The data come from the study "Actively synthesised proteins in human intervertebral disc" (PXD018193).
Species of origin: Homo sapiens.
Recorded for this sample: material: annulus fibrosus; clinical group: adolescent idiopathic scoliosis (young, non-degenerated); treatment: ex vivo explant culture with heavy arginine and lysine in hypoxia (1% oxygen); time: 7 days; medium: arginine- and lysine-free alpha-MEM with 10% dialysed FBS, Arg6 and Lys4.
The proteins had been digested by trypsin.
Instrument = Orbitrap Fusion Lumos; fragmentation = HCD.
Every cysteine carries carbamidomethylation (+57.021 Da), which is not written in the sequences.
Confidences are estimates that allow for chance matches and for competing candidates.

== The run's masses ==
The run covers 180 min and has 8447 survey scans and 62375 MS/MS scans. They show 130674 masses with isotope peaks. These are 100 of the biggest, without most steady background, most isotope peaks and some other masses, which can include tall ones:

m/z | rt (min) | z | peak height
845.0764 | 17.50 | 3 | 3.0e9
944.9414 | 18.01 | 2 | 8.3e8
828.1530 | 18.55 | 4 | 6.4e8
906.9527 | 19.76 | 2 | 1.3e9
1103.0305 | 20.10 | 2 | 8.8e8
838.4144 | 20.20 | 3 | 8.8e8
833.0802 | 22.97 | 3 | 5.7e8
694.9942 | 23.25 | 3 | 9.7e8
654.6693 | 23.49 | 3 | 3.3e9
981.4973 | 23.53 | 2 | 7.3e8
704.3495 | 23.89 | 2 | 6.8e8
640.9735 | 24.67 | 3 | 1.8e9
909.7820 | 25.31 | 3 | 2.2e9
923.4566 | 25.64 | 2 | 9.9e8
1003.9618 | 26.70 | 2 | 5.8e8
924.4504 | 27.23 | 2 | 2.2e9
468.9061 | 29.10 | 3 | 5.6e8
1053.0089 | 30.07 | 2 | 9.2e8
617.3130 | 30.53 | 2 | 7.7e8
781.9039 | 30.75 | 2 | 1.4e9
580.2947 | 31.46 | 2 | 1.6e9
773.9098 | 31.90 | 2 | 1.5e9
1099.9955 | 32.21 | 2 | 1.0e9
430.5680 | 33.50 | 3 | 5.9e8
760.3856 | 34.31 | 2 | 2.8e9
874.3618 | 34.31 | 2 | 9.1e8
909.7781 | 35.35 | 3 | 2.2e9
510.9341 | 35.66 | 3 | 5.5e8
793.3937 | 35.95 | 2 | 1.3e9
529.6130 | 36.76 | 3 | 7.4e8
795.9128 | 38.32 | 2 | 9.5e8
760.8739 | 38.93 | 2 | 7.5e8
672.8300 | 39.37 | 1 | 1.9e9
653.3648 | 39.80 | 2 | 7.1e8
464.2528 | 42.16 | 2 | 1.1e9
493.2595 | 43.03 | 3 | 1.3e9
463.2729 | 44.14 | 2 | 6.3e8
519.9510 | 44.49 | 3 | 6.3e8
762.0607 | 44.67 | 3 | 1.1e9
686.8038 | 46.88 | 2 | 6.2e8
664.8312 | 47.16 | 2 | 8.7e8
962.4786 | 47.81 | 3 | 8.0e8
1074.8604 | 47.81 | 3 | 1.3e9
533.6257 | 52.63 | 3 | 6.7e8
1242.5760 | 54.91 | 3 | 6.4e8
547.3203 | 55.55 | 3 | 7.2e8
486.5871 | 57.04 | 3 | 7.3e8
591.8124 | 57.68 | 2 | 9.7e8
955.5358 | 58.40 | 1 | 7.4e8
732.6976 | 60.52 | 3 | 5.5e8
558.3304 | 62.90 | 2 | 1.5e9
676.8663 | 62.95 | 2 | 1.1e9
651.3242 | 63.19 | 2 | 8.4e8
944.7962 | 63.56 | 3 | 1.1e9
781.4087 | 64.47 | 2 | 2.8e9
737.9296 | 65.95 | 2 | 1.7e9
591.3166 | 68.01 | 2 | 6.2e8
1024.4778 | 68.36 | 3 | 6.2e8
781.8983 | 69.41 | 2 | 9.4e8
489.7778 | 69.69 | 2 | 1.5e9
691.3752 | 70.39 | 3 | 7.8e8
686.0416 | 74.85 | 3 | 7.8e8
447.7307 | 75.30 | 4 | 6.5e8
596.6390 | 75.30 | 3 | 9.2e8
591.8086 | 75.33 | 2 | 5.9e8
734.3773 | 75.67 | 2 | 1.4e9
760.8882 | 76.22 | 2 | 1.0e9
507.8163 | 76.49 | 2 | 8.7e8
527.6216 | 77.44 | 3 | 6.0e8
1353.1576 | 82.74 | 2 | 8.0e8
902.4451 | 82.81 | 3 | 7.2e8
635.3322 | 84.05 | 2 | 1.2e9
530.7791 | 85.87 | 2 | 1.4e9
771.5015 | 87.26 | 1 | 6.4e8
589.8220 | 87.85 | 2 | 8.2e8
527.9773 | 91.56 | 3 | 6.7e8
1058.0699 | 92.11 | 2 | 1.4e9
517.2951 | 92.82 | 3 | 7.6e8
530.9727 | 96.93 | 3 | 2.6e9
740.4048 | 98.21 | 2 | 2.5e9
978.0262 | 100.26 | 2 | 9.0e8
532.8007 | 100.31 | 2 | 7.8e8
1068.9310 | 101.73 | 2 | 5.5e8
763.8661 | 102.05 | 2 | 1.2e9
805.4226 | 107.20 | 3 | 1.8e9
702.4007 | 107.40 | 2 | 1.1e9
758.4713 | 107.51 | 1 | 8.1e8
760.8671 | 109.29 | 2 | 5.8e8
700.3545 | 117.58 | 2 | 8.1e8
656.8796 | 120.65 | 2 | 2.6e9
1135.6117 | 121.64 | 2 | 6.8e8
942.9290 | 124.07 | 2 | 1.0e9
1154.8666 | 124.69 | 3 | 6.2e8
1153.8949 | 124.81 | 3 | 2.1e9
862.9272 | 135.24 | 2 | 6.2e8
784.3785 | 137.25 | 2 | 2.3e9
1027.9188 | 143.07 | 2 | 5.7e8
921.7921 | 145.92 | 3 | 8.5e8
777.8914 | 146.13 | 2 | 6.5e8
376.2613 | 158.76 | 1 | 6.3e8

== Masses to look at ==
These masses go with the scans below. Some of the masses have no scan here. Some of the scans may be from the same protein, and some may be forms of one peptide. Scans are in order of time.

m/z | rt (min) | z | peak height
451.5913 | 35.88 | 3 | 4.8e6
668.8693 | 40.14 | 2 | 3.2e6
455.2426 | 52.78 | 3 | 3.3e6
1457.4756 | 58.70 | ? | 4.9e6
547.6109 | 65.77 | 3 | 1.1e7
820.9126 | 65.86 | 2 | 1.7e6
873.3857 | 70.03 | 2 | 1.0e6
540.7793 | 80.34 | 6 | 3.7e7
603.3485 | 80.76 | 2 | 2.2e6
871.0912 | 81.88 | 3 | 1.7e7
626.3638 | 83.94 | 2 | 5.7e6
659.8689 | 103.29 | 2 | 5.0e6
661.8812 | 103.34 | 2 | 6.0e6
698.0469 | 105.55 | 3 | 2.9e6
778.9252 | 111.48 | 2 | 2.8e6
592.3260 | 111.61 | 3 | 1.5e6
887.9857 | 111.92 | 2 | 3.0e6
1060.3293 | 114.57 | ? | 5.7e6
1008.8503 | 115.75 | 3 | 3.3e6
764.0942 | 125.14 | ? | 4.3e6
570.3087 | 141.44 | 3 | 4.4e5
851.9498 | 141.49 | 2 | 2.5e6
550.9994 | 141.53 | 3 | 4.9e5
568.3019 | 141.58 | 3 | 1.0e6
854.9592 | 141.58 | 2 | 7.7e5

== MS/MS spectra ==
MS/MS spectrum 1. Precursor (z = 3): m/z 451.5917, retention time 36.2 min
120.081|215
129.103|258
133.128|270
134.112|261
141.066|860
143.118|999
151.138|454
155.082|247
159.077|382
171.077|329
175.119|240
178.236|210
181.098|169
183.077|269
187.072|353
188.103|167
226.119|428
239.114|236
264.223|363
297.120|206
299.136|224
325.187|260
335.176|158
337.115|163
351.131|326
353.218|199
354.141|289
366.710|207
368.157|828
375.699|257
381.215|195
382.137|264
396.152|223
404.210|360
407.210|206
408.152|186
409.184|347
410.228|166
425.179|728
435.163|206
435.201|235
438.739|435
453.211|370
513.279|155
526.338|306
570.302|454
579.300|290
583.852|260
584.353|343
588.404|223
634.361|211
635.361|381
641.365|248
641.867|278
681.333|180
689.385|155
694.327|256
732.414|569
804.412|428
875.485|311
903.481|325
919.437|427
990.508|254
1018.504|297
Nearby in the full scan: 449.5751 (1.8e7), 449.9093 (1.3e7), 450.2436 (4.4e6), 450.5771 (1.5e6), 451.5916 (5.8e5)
Possible identities:
  ADDGR[Label:13C(6)]PFPQVIK[Label:2H(4)] | 0.99
Source protein: Fructose-bisphosphate aldolase A (ALDOA, P04075)
Matched peaks: 120.08 -> immonium F, 133.13 -> y1-H2O, 134.11 -> y1-NH3, 151.14 -> y1, 159.08 -> a2, 187.07 -> b2, 264.22 -> y2, 526.34 -> y9 2+, 583.85 -> y10 2+, 584.35 -> y10 2+ M+1, 588.40 -> y5, 641.37 -> y11 2+, 641.87 -> y11 2+ M+1

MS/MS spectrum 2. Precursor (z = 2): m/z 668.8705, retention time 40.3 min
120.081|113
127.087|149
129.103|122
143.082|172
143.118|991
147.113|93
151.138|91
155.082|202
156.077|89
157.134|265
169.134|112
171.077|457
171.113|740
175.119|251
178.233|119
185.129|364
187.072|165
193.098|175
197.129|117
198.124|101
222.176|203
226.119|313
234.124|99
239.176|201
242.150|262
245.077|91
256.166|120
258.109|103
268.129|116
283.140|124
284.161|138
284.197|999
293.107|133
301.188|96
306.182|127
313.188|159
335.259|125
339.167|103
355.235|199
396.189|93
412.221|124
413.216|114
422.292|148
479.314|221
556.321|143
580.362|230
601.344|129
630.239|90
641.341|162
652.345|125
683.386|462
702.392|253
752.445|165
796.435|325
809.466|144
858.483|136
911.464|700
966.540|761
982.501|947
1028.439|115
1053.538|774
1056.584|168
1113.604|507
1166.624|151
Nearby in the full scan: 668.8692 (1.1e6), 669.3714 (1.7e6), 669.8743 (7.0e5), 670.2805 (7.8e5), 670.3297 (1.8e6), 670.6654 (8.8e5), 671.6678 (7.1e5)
Possible identities:
  GILAADESTGSIAK[Label:2H(4)] | 0.99
Source protein: Fructose-bisphosphate aldolase A (ALDOA, P04075)
Matched peaks: 143.08 -> int. AA, 143.12 -> a2, 151.14 -> y1, 157.13 -> int. LA-CO, 171.11 -> b2, 185.13 -> int. LA, 187.07 -> int. AD, 222.18 -> y2, 245.08 -> int. DE, 256.17 -> int. LAA, 258.11 -> int. AAD, 284.20 -> b3, 335.26 -> y3, 355.24 -> b4, 422.29 -> y4, 479.31 -> y5, 580.36 -> y6, 796.44 -> y8, 911.46 -> y9, 982.50 -> y10, 1053.54 -> y11, 1166.62 -> y12

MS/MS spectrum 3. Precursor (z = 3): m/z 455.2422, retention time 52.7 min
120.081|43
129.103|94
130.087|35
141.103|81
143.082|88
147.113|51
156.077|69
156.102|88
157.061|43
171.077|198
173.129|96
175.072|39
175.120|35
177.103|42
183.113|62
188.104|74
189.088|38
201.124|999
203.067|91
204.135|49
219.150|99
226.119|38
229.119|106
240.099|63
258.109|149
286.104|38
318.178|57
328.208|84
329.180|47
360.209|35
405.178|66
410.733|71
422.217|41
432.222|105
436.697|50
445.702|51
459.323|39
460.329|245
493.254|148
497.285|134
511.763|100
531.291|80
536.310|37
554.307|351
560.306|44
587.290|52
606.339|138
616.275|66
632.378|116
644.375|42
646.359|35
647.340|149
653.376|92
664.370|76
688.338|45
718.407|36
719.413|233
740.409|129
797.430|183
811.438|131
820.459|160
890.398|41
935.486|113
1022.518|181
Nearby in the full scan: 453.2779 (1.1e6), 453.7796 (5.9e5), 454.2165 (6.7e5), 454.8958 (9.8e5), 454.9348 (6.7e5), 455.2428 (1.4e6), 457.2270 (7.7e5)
Possible identities:
  DIISDTSGDFR[Label:13C(6)]K[Label:2H(4)] | 0.99
Source protein: Annexin A2 (ANXA2, P07355) (or a close relative)
Matched peaks: 120.08 -> immonium F, 201.12 -> a2, 229.12 -> b2, 360.21 -> y6 2+, 410.73 -> y7 2+, 460.33 -> y3, 511.76 -> y9 2+, 632.38 -> y5, 719.41 -> y6, 820.46 -> y7, 935.49 -> y8, 1022.52 -> y9

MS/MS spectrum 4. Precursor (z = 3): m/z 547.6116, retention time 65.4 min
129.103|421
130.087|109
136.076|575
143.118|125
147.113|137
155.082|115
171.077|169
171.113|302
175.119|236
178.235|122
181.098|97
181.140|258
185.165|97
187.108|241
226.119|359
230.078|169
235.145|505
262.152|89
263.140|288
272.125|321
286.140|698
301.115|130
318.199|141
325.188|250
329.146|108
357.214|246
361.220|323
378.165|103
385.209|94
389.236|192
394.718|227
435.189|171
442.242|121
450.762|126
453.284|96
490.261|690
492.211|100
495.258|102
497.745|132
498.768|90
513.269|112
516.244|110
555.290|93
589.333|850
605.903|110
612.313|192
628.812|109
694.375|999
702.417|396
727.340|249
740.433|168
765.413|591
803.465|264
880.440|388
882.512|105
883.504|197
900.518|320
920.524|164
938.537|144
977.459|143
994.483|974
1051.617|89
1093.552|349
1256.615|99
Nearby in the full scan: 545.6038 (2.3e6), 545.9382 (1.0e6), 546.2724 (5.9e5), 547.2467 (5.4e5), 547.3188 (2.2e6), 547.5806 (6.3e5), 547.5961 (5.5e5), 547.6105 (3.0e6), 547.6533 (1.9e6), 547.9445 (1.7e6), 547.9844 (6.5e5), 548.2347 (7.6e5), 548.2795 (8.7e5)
Possible identities:
  LGDVYVNDAFGTAHR[Label:13C(6)] | 0.99
Source protein: Phosphoglycerate kinase 1 (PGK1, P00558) (or a close relative)
Matched peaks: 136.08 -> immonium Y, 143.12 -> a2, 171.11 -> b2, 181.14 -> y1, 272.13 -> int. GDV, 286.14 -> b3, 301.12 -> int. NDA, 318.20 -> y2, 329.15 -> int. VND, 357.21 -> a4, 378.17 -> int. DVY, 385.21 -> b4, 389.24 -> y3, 435.19 -> int. GDVY, 492.21 -> int. YVND, 497.75 -> y9 2+, 628.81 -> y11 2+, 694.38 -> y6, 727.34 -> y13-NH3 2+, 765.41 -> y7, 880.44 -> y8, 977.46 -> y9-NH3, 994.48 -> y9, 1093.55 -> y10, 1256.62 -> y11

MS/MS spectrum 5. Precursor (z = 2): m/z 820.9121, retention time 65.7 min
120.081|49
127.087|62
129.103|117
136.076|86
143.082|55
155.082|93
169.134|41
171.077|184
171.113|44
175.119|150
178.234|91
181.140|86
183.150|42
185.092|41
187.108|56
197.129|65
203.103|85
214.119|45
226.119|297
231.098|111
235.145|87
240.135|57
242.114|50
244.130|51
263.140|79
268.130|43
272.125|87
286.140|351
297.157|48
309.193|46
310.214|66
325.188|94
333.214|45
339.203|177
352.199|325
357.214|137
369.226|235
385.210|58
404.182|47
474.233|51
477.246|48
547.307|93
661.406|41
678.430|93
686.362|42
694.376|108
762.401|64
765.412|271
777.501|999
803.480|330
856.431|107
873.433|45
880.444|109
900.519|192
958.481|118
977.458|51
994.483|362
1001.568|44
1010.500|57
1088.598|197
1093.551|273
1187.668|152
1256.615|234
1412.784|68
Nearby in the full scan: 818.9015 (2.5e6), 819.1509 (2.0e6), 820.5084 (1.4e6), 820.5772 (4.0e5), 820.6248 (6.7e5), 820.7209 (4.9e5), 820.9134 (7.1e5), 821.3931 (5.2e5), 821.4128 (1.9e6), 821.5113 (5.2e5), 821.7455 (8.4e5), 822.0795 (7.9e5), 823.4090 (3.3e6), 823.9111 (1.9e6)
Same neutral mass as scan 4, in a different charge state and at about the same time. Recurring here: scan 4's b4, y1, y6, y7, y8, y9, y10 and y11.
Possible identities:
  LGDVYVNDAFGTAHR[Label:13C(6)] | 0.99
Source protein: Phosphoglycerate kinase 1 (PGK1, P00558) (or a close relative)
Matched peaks: 120.08 -> immonium F, 136.08 -> immonium Y, 171.11 -> b2, 181.14 -> y1, 268.13 -> b3-H2O, 272.13 -> int. GDV, 286.14 -> b3, 357.21 -> a4, 385.21 -> b4, 547.31 -> y5, 694.38 -> y6, 765.41 -> y7, 880.44 -> y8, 977.46 -> y9-NH3, 994.48 -> y9, 1093.55 -> y10, 1256.62 -> y11

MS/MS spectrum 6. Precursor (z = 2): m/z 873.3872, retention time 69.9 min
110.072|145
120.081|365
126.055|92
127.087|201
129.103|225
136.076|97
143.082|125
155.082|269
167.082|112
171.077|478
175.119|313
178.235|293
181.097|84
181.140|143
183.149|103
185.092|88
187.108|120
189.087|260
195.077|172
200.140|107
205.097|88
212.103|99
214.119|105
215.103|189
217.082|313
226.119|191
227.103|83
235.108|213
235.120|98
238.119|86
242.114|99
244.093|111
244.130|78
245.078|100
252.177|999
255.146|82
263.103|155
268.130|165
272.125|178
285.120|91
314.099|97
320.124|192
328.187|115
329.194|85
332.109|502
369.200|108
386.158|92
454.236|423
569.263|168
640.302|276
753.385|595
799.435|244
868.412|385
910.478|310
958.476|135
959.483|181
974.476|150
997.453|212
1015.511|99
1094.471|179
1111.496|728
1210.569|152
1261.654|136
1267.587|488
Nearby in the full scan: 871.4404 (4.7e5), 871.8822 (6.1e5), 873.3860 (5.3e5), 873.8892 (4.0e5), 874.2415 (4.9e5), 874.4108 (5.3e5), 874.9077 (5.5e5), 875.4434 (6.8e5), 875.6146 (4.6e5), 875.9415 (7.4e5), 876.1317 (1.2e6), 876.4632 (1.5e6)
Possible identities:
  SEDFGVNEDLADSDAR[Label:13C(6)] | 0.99
Source protein: Annexin A1 (ANXA1, P04083)
Matched peaks: 120.08 -> immonium F, 181.14 -> y1, 189.09 -> a2, 205.10 -> int. FG, 214.12 -> int. VN, 217.08 -> b2, 235.11 -> int. DF-CO, 244.09 -> int. NE, 245.08 -> int. ED, 252.18 -> y2, 263.10 -> int. DF, 314.10 -> b3-H2O, 320.12 -> int. DFG, 332.11 -> b3, 454.24 -> y4, 569.26 -> y5, 640.30 -> y6, 753.39 -> y7, 868.41 -> y8, 997.45 -> y9, 1094.47 -> y10-NH3, 1111.50 -> y10, 1210.57 -> y11, 1267.59 -> y12

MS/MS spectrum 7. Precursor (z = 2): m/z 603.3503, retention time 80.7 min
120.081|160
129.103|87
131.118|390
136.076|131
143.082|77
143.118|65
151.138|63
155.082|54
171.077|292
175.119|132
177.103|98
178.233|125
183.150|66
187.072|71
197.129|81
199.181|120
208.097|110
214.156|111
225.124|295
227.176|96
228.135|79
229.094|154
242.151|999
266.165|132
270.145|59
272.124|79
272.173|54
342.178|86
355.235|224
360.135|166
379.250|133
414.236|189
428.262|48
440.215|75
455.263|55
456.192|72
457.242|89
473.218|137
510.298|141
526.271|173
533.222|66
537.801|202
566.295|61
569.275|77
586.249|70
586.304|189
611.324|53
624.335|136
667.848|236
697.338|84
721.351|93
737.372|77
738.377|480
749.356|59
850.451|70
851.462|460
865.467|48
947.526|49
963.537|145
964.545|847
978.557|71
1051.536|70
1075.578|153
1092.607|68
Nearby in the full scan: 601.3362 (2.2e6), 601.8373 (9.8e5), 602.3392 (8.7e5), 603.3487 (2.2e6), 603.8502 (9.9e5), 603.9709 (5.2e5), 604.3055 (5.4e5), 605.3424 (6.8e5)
Possible identities:
  IQLINNMLDK[Label:2H(4)] | 0.99
Source protein: Phosphoglycerate kinase 1 (PGK1, P00558)
Matched peaks: 151.14 -> y1, 199.18 -> int. LI-CO, 214.16 -> a2, 225.12 -> b2-NH3, 227.18 -> int. LI, 228.14 -> int. IN, 229.09 -> int. NN, 242.15 -> b2, 266.17 -> y2, 342.18 -> int. INN, 355.24 -> b3, 360.14 -> int. NNM, 379.25 -> y3, 455.26 -> int. LINN, 473.22 -> int. INNM, 537.80 -> y9-H2O 2+, 624.34 -> y5, 721.35 -> y6-NH3, 738.38 -> y6, 851.46 -> y7, 947.53 -> y8-NH3, 964.55 -> y8, 1075.58 -> y9-NH3, 1092.61 -> y9

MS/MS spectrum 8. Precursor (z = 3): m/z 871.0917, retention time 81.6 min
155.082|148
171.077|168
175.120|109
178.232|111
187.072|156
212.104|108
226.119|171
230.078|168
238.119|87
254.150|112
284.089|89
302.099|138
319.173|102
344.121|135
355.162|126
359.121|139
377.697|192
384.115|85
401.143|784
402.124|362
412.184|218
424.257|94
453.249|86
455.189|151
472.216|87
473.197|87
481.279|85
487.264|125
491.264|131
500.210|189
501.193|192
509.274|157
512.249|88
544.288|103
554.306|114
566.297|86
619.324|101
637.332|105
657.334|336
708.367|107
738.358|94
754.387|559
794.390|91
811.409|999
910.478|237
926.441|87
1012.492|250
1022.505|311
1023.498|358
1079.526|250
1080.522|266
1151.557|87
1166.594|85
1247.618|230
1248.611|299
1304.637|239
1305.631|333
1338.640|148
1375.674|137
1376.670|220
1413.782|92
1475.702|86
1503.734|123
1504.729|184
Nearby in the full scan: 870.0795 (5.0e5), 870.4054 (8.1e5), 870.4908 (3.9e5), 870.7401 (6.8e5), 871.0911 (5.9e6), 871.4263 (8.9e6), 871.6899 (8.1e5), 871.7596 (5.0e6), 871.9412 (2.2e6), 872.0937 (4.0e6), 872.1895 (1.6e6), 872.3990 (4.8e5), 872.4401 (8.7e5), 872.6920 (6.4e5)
Possible identities:
  ER[Label:13C(6)]QGPGDR[Label:13C(6)]SPSPSAPSCPGVGASSPR[Label:13C(6)] | 0.50
Source protein: Putative uncharacterized protein FLJ46214 (Q6ZRN7), if the peptide is right
Matched peaks: 1080.52 -> y11, 1151.56 -> y24-H2O 2+, 1248.61 -> y13

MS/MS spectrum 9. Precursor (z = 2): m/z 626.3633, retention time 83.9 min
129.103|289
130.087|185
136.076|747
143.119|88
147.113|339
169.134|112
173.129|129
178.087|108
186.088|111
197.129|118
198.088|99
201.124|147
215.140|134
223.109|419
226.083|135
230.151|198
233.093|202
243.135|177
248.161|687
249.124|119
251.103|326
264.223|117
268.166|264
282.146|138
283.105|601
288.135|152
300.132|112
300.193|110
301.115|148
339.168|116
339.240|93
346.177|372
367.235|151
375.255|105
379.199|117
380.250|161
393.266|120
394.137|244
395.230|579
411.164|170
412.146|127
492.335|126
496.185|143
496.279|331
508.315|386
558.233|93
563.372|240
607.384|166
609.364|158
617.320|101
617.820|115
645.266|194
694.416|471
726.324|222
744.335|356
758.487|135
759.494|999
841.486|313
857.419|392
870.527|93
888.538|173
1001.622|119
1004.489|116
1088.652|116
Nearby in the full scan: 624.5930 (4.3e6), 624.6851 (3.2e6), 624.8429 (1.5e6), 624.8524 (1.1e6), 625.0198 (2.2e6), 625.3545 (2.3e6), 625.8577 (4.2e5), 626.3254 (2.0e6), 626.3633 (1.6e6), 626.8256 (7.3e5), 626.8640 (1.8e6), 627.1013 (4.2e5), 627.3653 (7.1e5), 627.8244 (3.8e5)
Possible identities:
  YSLEPVAVELK[Label:2H(4)] | 0.99
Source protein: Phosphoglycerate kinase 1 (PGK1, P00558)
Matched peaks: 136.08 -> immonium Y, 223.11 -> a2, 233.09 -> b2-H2O, 251.10 -> b2, 264.22 -> y2, 268.17 -> int. PVA, 346.18 -> b3-H2O, 367.24 -> int. PVAV, 375.26 -> y3-H2O, 380.25 -> y7 2+, 393.27 -> y3, 492.34 -> y4, 496.28 -> int. PVAVE, 563.37 -> y5, 609.36 -> int. PVAVEL, 759.49 -> y7, 870.53 -> y8-H2O, 888.54 -> y8, 1001.62 -> y9, 1088.65 -> y10

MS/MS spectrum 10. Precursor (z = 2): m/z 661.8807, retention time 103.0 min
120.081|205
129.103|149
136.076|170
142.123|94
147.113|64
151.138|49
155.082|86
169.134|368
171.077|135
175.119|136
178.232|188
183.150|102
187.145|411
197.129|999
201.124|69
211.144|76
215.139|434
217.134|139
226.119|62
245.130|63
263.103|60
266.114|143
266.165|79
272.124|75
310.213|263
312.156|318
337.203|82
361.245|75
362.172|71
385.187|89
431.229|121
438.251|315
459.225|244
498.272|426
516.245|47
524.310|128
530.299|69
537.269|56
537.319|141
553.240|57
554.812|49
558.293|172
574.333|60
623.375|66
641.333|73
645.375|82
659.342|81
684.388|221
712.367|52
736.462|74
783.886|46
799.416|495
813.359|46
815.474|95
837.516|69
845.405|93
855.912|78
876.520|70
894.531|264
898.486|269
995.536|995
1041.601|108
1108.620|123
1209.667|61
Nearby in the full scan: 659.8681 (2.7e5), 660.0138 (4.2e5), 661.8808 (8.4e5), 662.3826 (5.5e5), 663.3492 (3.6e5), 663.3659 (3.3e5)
Possible identities:
  ITLPVDFVTADK[Label:2H(4)] | 0.99
Source protein: Phosphoglycerate kinase 1 (PGK1, P00558)
Matched peaks: 120.08 -> immonium F, 151.14 -> y1, 183.15 -> int. LP-CO, 187.15 -> a2, 197.13 -> b2-H2O, 201.12 -> int. VT, 211.14 -> int. LP, 215.14 -> b2, 263.10 -> int. DF, 266.17 -> y2, 310.21 -> b3-H2O, 312.16 -> int. PVD, 337.20 -> y3, 362.17 -> int. VDF, 438.25 -> y4, 459.23 -> int. PVDF, 498.27 -> y9 2+, 537.32 -> y5, 554.81 -> y10 2+, 558.29 -> int. PVDFV, 659.34 -> int. PVDFVT, 684.39 -> y6, 799.42 -> y7, 898.49 -> y8, 995.54 -> y9, 1108.62 -> y10, 1209.67 -> y11

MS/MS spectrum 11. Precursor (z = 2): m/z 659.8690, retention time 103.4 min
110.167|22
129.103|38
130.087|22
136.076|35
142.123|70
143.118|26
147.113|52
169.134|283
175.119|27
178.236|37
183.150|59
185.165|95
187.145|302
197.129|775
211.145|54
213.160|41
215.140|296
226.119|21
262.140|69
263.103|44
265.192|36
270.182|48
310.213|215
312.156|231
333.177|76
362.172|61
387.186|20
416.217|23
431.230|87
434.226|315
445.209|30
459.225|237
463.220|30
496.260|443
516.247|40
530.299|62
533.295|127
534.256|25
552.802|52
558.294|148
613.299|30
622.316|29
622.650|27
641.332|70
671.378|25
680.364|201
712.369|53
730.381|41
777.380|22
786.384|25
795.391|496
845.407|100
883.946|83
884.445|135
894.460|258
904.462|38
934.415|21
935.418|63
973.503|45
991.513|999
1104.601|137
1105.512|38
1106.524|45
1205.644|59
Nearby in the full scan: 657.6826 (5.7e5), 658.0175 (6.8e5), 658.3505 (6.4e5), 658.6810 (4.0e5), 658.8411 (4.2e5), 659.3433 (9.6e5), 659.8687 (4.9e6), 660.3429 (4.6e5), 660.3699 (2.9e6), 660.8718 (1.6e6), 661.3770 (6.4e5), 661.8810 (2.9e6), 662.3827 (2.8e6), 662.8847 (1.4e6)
Against scan 10, this peptide measures about 4.02 Da lighter. The peaks in common include scan 10's b2. Shifted by that mass: that scan's y1 to 147.11, y2 to 262.14, y3 to 333.18, y4 to 434.23, y5 to 533.30.
Possible identities:
  ITLPVDFVTADK | 0.99
Source protein: Phosphoglycerate kinase 1 (PGK1, P00558)
Matched peaks: 129.10 -> y1-H2O, 130.09 -> y1-NH3, 147.11 -> y1, 183.15 -> int. LP-CO, 187.15 -> a2, 197.13 -> b2-H2O, 211.15 -> int. LP, 215.14 -> b2, 262.14 -> y2, 263.10 -> int. DF, 310.21 -> b3-H2O, 312.16 -> int. PVD, 333.18 -> y3, 362.17 -> int. VDF, 387.19 -> int. VTAD, 416.22 -> y4-H2O, 434.23 -> y4, 459.23 -> int. PVDF, 463.22 -> int. DFVT, 496.26 -> y9 2+, 533.30 -> y5, 552.80 -> y10 2+, 558.29 -> int. PVDFV, 680.36 -> y6, 777.38 -> y7-H2O, 795.39 -> y7, 894.46 -> y8, 973.50 -> y9-H2O, 991.51 -> y9, 1104.60 -> y10, 1205.64 -> y11

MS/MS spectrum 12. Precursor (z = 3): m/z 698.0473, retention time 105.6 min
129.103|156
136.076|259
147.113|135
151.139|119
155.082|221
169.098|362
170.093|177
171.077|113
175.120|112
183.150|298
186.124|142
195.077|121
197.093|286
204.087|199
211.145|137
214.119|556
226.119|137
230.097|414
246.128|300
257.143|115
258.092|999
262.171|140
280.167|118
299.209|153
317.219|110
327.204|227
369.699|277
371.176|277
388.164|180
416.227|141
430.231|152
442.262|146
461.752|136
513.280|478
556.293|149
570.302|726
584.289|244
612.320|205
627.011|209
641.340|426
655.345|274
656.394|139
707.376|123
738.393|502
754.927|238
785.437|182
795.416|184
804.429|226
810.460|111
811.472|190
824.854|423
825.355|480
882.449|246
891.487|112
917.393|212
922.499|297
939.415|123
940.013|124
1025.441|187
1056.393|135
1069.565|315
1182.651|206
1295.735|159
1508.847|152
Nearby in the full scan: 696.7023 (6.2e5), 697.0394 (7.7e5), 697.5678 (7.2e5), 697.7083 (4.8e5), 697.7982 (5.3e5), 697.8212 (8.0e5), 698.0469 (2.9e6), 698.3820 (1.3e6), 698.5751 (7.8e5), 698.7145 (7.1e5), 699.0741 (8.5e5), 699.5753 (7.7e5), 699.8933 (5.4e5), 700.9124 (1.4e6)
Possible identities:
  VNPCIGGVILFHETLYQK[Label:2H(4)] | 0.99
Source protein: Fructose-bisphosphate aldolase A (ALDOA, P04075)
Matched peaks: 136.08 -> immonium Y, 151.14 -> y1, 186.12 -> a2, 197.09 -> b2-NH3, 214.12 -> b2, 262.17 -> y2-NH3, 327.20 -> int. IGGV, 371.18 -> int. PCI, 388.16 -> int. CIGG, 442.26 -> y3, 461.75 -> y7 2+, 556.29 -> a5, 584.29 -> b5, 627.01 -> y16 3+, 656.39 -> y5, 754.93 -> y13 2+, 785.44 -> y6, 811.47 -> y14 2+, 891.49 -> y15 2+, 922.50 -> y7, 940.01 -> y16 2+, 1069.57 -> y8, 1182.65 -> y9, 1295.74 -> y10, 1508.85 -> y13

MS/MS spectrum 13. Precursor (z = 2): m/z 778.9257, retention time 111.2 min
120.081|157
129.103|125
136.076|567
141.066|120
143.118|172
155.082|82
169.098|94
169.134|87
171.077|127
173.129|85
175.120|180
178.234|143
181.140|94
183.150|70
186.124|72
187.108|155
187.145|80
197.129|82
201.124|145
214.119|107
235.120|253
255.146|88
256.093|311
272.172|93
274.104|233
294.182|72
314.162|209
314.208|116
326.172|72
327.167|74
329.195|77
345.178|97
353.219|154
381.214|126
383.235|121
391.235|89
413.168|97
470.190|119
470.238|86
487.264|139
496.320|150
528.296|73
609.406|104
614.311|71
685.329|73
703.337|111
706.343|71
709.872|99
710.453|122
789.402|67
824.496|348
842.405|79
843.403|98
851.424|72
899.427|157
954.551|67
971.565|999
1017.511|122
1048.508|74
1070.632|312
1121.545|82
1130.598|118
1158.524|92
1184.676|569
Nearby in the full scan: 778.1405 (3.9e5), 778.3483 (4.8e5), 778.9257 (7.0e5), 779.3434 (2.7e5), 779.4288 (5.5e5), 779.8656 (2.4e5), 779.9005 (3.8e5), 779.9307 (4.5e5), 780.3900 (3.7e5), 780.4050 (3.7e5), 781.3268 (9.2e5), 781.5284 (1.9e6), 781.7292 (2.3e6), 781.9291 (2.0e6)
Possible identities:
  GTDVNVFNTILTTR[Label:13C(6)] | 0.99
Source protein: Annexin A1 (ANXA1, P04083)
Matched peaks: 120.08 -> immonium F, 141.07 -> b2-H2O, 181.14 -> y1, 186.12 -> int. VN-CO, 214.12 -> int. VN, 256.09 -> b3-H2O, 274.10 -> b3, 383.24 -> y3, 470.19 -> b5-NH3, 496.32 -> y4, 609.41 -> y5, 710.45 -> y6, 824.50 -> y7, 971.57 -> y8, 1070.63 -> y9, 1184.68 -> y10

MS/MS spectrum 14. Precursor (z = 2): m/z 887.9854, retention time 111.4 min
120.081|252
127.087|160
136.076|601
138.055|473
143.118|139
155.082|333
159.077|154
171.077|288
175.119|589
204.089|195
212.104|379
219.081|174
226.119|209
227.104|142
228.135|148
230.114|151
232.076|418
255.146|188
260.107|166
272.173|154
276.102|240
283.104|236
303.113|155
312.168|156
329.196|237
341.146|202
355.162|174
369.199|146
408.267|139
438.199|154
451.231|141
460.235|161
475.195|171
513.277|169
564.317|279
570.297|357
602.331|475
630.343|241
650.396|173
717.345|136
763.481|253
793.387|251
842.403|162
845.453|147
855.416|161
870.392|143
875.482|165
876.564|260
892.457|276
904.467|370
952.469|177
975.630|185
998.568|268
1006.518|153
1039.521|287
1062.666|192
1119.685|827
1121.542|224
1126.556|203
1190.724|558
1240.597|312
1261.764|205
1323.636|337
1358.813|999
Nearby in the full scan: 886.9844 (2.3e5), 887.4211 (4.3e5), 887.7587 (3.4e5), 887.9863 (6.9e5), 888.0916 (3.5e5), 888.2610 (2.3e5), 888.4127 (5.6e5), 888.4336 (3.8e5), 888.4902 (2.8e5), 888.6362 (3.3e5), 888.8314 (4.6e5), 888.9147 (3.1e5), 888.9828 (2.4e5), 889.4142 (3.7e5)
Possible identities:
  ACANPAAGSVILLENLR[Label:13C(6)] | 0.99
Source protein: Phosphoglycerate kinase 1 (PGK1, P00558)
Matched peaks: 232.08 -> b2, 303.11 -> b3, 408.27 -> y3, 650.40 -> y5, 763.48 -> y6, 876.56 -> y7, 975.63 -> y8, 1062.67 -> y9, 1119.69 -> y10, 1190.72 -> y11, 1261.76 -> y12, 1358.81 -> y13

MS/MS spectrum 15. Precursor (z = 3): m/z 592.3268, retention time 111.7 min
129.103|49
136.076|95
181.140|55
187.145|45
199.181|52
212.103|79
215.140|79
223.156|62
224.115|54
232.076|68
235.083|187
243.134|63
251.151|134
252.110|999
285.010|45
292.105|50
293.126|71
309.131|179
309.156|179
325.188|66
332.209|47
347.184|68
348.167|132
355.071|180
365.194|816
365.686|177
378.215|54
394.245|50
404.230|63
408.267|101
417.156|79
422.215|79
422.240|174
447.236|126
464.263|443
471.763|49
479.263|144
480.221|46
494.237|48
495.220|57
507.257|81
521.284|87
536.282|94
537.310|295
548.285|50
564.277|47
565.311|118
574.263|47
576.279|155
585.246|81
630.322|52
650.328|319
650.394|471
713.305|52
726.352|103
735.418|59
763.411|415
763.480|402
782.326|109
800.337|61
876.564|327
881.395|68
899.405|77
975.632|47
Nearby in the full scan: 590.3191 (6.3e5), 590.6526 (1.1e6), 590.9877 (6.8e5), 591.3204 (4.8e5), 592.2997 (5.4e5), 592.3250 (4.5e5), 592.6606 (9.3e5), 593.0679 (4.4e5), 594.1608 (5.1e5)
Same neutral mass as scan 14, at another charge and at about the same time. Shared peaks include that scan's b2, y3, y5, y6, y7 and y8.
Possible identities:
  ACANPAAGSVILLENLR[Label:13C(6)] | 0.99
Source protein: Phosphoglycerate kinase 1 (PGK1, P00558)
Matched peaks: 181.14 -> y1, 232.08 -> b2, 408.27 -> y3, 417.16 -> b4, 537.31 -> y4, 585.25 -> b6, 650.39 -> y5, 713.31 -> b8, 763.48 -> y6, 782.33 -> b9-H2O, 800.34 -> b9, 876.56 -> y7, 881.40 -> b10-H2O, 899.41 -> b10, 975.63 -> y8

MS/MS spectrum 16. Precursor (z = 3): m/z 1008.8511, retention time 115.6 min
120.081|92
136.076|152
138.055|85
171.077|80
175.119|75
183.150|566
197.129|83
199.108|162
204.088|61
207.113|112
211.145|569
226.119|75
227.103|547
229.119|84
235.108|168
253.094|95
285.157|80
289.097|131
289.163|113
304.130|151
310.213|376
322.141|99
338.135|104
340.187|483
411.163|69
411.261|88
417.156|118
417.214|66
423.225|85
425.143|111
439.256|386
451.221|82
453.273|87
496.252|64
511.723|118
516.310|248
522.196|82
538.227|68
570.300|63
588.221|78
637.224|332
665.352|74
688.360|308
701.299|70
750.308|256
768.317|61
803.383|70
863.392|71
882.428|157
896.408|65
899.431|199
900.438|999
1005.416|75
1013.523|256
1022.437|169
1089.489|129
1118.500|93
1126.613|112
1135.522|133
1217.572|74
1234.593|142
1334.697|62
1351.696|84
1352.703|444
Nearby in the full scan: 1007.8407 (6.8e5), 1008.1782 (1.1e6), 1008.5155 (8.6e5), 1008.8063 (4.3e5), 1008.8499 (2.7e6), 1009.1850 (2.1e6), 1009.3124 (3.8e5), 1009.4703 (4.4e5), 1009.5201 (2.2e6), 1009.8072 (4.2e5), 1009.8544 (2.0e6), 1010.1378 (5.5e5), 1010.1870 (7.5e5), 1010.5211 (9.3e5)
Possible identities:
  YASICQQNGIVPIVEPEILPDGDHDLK[Label:2H(4)] | 0.90
Source protein: Fructose-bisphosphate aldolase A (ALDOA, P04075) (or a close relative)
Matched peaks: 136.08 -> immonium Y, 207.11 -> a2, 235.11 -> b2, 285.16 -> int. NGI, 304.13 -> b3-H2O, 310.21 -> int. IVP, 322.14 -> b3, 340.19 -> int. PEI, 417.16 -> int. CQQ, 417.21 -> b4-H2O, 425.14 -> int. DGDH, 439.26 -> int. PIVE, 453.27 -> int. PEIL, 516.31 -> y4, 522.20 -> int. PDGDH, 637.22 -> int. PDGDHD, 665.35 -> int. PIVEPE, 688.36 -> y6, 803.38 -> y7, 882.43 -> y8-H2O, 900.44 -> y8, 1005.42 -> b9-NH3, 1013.52 -> y9, 1022.44 -> b9, 1118.50 -> b10-NH3, 1126.61 -> y10, 1135.52 -> b10, 1217.57 -> b11-NH3, 1234.59 -> b11, 1334.70 -> y12-H2O, 1352.70 -> y12

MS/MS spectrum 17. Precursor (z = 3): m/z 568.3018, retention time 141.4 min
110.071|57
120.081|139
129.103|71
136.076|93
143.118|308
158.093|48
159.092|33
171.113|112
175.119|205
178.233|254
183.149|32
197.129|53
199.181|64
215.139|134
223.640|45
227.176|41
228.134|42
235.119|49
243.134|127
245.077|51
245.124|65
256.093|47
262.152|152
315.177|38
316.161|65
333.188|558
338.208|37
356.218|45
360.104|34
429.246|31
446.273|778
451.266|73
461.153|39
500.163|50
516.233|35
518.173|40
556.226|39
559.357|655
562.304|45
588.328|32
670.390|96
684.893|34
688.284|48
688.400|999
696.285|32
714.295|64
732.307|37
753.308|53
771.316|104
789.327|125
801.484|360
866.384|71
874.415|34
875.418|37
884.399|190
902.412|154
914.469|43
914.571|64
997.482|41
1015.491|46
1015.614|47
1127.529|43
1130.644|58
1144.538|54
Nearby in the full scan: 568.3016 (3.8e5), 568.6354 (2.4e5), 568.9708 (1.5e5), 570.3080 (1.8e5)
Possible identities:
  GLGTDEDTLIEILASR | 0.99
Source protein: Annexin A1 (ANXA1, P04083)
Matched peaks: 143.12 -> a2, 158.09 -> y1-NH3, 171.11 -> b2, 175.12 -> y1, 197.13 -> int. TL-H2O, 199.18 -> int. LI-CO, 215.14 -> int. TL, 223.64 -> y4 2+, 227.18 -> int. LI, 228.13 -> b3, 243.13 -> int. IE, 245.08 -> int. DE, 245.12 -> y2-NH3, 262.15 -> y2, 315.18 -> y3-H2O, 316.16 -> y3-NH3, 333.19 -> y3, 338.21 -> int. LIE-H2O, 356.22 -> int. LIE, 360.10 -> int. DED, 429.25 -> y4-NH3, 446.27 -> y4, 461.15 -> int. TDED, 559.36 -> y5, 670.39 -> y6-H2O, 688.28 -> b7, 688.40 -> y6, 771.32 -> b8-H2O, 789.33 -> b8, 801.48 -> y7, 874.42 -> a9, 875.42 -> a9 M+1, 884.40 -> b9-H2O, 902.41 -> b9, 914.57 -> y8, 997.48 -> b10-H2O, 1015.49 -> b10, 1015.61 -> y9, 1130.64 -> y10, 1144.54 -> b11

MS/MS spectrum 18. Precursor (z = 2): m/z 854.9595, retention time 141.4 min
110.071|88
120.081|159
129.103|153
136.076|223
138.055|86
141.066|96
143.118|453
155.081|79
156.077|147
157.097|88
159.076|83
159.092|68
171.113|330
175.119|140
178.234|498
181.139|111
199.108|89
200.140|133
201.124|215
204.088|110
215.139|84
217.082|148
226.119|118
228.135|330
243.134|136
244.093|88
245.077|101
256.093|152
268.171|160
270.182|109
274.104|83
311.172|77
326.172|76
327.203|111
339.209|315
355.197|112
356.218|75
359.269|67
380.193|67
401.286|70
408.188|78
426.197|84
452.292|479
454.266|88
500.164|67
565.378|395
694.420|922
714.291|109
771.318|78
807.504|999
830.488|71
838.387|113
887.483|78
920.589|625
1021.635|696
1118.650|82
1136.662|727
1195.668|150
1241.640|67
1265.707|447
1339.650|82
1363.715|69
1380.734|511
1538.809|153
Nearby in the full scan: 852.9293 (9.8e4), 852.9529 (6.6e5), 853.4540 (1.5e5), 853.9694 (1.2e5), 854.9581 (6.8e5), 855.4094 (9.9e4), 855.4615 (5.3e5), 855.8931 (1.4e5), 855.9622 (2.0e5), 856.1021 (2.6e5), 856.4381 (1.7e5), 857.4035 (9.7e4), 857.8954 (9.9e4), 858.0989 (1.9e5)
Compared with scan 17, the neutral mass is about 6.02 Da heavier. The peaks in common include scan 17's b2 and b3. Shifted by that mass: scan 17's y1 to 181.14, y2 to 268.17, y3 to 339.21, y4 to 452.29, y5 to 565.38.
Possible identities:
  GLGTDEDTLIEILASR[Label:13C(6)] | 0.99
Source protein: Annexin A1 (ANXA1, P04083)
Matched peaks: 141.07 -> int. GT-H2O, 143.12 -> a2, 159.08 -> int. GT, 171.11 -> b2, 181.14 -> y1, 200.14 -> a3, 215.14 -> int. TL, 217.08 -> int. TD, 228.14 -> b3, 243.13 -> int. IE, 245.08 -> int. DE, 256.09 -> int. GTD-H2O, 268.17 -> y2, 274.10 -> int. GTD, 311.17 -> b4-H2O, 339.21 -> y3, 356.22 -> int. LIE, 426.20 -> b5-H2O, 452.29 -> y4, 565.38 -> y5, 694.42 -> y6, 771.32 -> b8-H2O, 807.50 -> y7, 920.59 -> y8, 1021.64 -> y9, 1118.65 -> y10-H2O, 1136.66 -> y10, 1265.71 -> y11, 1363.72 -> y12-NH3, 1380.73 -> y12, 1538.81 -> y14

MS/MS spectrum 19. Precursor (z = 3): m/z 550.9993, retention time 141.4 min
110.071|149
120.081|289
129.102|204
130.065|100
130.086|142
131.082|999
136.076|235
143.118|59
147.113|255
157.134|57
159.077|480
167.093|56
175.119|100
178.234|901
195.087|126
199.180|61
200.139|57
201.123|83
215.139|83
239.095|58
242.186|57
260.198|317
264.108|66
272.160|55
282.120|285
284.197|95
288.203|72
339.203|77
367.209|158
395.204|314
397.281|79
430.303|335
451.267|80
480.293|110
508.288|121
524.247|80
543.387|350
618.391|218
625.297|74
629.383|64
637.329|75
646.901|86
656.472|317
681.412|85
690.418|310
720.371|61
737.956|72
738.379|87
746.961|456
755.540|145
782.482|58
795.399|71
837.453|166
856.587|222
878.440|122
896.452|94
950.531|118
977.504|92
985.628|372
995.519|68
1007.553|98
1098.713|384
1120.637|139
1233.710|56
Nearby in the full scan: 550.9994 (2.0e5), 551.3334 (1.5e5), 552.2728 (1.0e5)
Possible identities:
  SALSGHLETVILGLLK | 0.99
Source protein: Annexin A2 (ANXA2, P07355) (or a close relative)
Matched peaks: 110.07 -> immonium H, 129.10 -> y1-H2O, 130.09 -> y1-NH3, 131.08 -> a2, 147.11 -> y1, 159.08 -> b2, 167.09 -> int. GH-CO, 195.09 -> int. GH, 201.12 -> int. LS, 242.19 -> y2-H2O, 260.20 -> y2, 264.11 -> int. SGH-H2O, 272.16 -> b3, 282.12 -> int. SGH, 284.20 -> int. ILG, 395.20 -> int. LSGH, 397.28 -> int. ILGL, 430.30 -> y4, 543.39 -> y5, 618.39 -> y11 2+, 646.90 -> y12 2+, 656.47 -> y6, 681.41 -> y13-H2O 2+, 690.42 -> y13 2+, 737.96 -> y14-H2O 2+, 746.96 -> y14 2+, 755.54 -> y7, 782.48 -> y15 2+, 795.40 -> b8, 856.59 -> y8, 878.44 -> b9-H2O, 896.45 -> b9, 977.50 -> b10-H2O, 985.63 -> y9, 995.52 -> b10, 1098.71 -> y10

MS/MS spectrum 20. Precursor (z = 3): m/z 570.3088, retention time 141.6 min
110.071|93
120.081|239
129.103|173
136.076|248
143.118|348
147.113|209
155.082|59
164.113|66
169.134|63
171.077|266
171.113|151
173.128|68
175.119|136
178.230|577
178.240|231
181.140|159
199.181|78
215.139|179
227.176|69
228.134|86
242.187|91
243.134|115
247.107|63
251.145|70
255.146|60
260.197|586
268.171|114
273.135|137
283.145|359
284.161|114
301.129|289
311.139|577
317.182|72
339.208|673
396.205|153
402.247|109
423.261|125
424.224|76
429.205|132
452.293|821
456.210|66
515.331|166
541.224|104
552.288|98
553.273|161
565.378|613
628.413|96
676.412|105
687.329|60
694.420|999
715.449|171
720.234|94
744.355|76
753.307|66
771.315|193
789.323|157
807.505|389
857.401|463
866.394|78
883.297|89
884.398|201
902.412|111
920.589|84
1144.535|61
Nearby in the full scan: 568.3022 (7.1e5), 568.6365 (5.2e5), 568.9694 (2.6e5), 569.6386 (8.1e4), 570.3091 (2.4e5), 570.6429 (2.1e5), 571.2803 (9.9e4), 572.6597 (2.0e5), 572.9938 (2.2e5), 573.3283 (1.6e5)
The same neutral mass as scan 18, at another charge and at about the same time. Recurring here: that scan's y1, y2, y3, y4, y5, y6, y7 and y8.
Possible identities:
  GLGTDEDTLIEILASR[Label:13C(6)] | 0.99
Source protein: Annexin A1 (ANXA1, P04083)
Matched peaks: 143.12 -> a2, 164.11 -> y1-NH3, 171.11 -> b2, 181.14 -> y1, 199.18 -> int. LI-CO, 215.14 -> int. TL, 227.18 -> int. LI, 228.13 -> b3, 243.13 -> int. IE, 251.15 -> y2-NH3, 268.17 -> y2, 339.21 -> y3, 452.29 -> y4, 565.38 -> y5, 676.41 -> y6-H2O, 694.42 -> y6, 771.32 -> b8-H2O, 789.32 -> b8, 807.51 -> y7, 884.40 -> b9-H2O, 902.41 -> b9, 920.59 -> y8, 1144.54 -> b11

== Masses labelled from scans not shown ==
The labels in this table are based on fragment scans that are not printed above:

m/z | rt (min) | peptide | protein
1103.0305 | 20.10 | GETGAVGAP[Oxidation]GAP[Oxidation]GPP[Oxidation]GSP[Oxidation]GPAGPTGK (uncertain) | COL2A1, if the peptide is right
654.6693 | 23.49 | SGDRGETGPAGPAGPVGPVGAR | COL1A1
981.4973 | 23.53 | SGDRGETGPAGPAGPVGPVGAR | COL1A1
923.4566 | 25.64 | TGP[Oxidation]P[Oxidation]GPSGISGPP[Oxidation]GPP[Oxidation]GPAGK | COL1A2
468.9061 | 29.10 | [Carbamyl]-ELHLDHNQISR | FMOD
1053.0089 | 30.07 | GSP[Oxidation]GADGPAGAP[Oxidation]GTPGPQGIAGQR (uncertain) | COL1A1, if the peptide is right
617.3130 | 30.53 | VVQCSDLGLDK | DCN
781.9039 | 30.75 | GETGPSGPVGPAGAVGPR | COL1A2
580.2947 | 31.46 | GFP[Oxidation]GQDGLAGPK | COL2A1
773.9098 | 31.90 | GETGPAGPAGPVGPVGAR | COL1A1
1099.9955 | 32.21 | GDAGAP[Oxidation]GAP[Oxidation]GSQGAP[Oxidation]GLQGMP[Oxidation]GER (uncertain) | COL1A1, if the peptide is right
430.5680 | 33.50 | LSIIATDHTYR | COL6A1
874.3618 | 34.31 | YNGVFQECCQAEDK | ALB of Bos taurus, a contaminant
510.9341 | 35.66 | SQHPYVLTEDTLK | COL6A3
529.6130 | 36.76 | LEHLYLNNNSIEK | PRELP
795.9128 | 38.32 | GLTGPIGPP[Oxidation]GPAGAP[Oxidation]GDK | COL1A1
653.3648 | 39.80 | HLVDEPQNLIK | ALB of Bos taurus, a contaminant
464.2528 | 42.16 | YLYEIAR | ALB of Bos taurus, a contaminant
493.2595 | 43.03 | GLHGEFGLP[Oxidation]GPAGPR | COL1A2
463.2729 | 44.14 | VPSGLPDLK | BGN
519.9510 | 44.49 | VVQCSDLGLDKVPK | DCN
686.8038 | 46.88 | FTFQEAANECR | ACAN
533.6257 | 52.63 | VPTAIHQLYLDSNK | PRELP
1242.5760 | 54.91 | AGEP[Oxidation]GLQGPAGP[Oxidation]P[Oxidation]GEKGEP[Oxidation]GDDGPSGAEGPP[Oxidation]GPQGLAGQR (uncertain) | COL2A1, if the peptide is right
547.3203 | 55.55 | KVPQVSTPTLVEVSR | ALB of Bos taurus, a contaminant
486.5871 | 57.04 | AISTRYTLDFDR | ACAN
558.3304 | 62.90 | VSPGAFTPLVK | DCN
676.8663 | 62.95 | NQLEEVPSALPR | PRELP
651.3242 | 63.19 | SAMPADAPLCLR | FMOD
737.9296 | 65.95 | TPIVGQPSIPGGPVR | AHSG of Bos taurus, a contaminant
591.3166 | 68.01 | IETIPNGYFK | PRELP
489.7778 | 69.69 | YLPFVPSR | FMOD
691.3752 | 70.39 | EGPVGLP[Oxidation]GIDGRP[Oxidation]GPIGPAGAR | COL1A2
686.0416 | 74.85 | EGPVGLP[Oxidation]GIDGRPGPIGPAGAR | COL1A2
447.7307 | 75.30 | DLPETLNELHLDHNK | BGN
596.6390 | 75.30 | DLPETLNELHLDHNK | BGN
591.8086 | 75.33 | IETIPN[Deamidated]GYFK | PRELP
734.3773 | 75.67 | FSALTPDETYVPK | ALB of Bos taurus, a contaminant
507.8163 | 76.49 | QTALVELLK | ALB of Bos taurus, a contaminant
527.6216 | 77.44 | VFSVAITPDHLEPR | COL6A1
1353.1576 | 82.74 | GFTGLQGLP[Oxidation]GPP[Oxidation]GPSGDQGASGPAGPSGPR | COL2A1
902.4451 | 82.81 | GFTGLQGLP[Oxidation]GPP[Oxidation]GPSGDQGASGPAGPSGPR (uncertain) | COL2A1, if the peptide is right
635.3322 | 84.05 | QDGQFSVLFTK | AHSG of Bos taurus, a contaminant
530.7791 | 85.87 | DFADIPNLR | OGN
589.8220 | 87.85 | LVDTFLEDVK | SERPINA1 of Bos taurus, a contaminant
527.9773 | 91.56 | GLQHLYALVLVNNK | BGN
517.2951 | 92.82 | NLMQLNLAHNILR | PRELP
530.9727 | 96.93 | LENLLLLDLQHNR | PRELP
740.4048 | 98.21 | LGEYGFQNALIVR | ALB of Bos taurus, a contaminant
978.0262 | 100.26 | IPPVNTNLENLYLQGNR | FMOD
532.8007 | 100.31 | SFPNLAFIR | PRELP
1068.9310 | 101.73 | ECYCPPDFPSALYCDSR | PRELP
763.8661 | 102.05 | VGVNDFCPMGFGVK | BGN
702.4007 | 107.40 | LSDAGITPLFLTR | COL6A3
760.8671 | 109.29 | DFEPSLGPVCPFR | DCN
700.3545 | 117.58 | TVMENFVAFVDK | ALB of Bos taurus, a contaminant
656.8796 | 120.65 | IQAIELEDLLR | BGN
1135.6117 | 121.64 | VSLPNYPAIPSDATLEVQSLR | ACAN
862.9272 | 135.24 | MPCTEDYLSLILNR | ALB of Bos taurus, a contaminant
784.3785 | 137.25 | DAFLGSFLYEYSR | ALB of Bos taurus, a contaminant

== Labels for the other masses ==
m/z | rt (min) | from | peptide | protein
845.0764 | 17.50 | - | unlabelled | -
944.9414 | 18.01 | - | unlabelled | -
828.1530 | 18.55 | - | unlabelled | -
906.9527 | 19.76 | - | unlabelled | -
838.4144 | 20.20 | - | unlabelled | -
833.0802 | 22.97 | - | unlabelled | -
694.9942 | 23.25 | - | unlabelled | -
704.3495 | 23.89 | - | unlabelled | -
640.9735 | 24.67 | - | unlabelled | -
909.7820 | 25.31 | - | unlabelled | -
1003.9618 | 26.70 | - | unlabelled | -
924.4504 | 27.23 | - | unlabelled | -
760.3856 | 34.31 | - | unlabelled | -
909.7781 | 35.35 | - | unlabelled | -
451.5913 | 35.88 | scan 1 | ADDGR[Label:13C(6)]PFPQVIK[Label:2H(4)] | ALDOA
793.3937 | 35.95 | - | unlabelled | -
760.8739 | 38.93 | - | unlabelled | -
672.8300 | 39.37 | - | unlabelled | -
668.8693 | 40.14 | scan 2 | GILAADESTGSIAK[Label:2H(4)] | ALDOA
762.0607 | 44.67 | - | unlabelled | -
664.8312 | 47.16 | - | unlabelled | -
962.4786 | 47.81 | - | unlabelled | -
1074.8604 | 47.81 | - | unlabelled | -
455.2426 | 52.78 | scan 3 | DIISDTSGDFR[Label:13C(6)]K[Label:2H(4)] | ANXA2 (or a close relative)
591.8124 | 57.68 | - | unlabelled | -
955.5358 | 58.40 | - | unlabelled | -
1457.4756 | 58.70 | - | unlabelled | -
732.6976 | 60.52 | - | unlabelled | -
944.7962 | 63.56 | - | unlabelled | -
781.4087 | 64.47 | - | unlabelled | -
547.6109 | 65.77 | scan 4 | LGDVYVNDAFGTAHR[Label:13C(6)] | PGK1 (or a close relative)
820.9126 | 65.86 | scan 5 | LGDVYVNDAFGTAHR[Label:13C(6)] | PGK1 (or a close relative)
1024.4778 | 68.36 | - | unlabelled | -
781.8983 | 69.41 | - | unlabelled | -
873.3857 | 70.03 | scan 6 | SEDFGVNEDLADSDAR[Label:13C(6)] | ANXA1
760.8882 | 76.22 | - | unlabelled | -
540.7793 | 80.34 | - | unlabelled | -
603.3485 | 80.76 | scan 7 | IQLINNMLDK[Label:2H(4)] | PGK1
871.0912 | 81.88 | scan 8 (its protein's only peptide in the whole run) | ER[Label:13C(6)]QGPGDR[Label:13C(6)]SPSPSAPSCPGVGASSPR[Label:13C(6)] (only a guess) | Putative uncharacterized protein FLJ46214 (Q6ZRN7), if the peptide is right (rests on one peptide)
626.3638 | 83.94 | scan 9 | YSLEPVAVELK[Label:2H(4)] | PGK1
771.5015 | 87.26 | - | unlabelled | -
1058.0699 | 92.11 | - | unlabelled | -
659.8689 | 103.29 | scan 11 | ITLPVDFVTADK | PGK1
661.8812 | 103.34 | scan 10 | ITLPVDFVTADK[Label:2H(4)] | PGK1
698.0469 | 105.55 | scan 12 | VNPCIGGVILFHETLYQK[Label:2H(4)] | ALDOA
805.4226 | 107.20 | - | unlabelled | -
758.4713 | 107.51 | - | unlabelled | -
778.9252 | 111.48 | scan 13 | GTDVNVFNTILTTR[Label:13C(6)] | ANXA1
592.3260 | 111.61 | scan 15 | ACANPAAGSVILLENLR[Label:13C(6)] | PGK1
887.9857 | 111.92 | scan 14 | ACANPAAGSVILLENLR[Label:13C(6)] | PGK1
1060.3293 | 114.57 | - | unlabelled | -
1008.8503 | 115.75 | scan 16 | YASICQQNGIVPIVEPEILPDGDHDLK[Label:2H(4)] | ALDOA (or a close relative)
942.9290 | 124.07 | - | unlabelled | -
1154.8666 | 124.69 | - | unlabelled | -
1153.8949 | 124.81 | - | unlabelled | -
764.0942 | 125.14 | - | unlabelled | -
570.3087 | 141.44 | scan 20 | GLGTDEDTLIEILASR[Label:13C(6)] | ANXA1
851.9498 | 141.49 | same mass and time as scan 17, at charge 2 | GLGTDEDTLIEILASR | ANXA1
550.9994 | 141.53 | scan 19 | SALSGHLETVILGLLK | ANXA2 (or a close relative)
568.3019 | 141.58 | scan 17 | GLGTDEDTLIEILASR | ANXA1
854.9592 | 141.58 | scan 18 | GLGTDEDTLIEILASR[Label:13C(6)] | ANXA1
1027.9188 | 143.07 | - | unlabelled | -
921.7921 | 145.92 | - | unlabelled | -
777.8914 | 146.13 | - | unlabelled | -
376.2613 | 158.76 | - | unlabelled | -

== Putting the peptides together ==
- Scans 1, 2, 12 and 16: 4 peptides of Fructose-bisphosphate aldolase A (ALDOA, P04075). These scans cover residues 29-42, 70-99 and 174-200 of its 364 residues. 1 of the peptides could also come from a close relative.
- Scans 3 and 19: 2 peptides of Annexin A2 (ANXA2, P07355). These scans cover residues 89-104 and 158-169 of its 339 residues. Each could also come from a close relative.
- Scans 4, 5, 7, 9, 10, 11, 14 and 15: 5 peptides of Phosphoglycerate kinase 1 (PGK1, P00558). These scans cover residues 76-86, 107-123, 157-171, 221-230 and 280-291 of its 417 residues. 1 of the peptides could also come from a close relative.
- Scans 6, 13, 17, 18 and 20: 3 peptides of Annexin A1 (ANXA1, P04083). These scans cover residues 129-144, 189-204 and 215-228 of its 346 residues.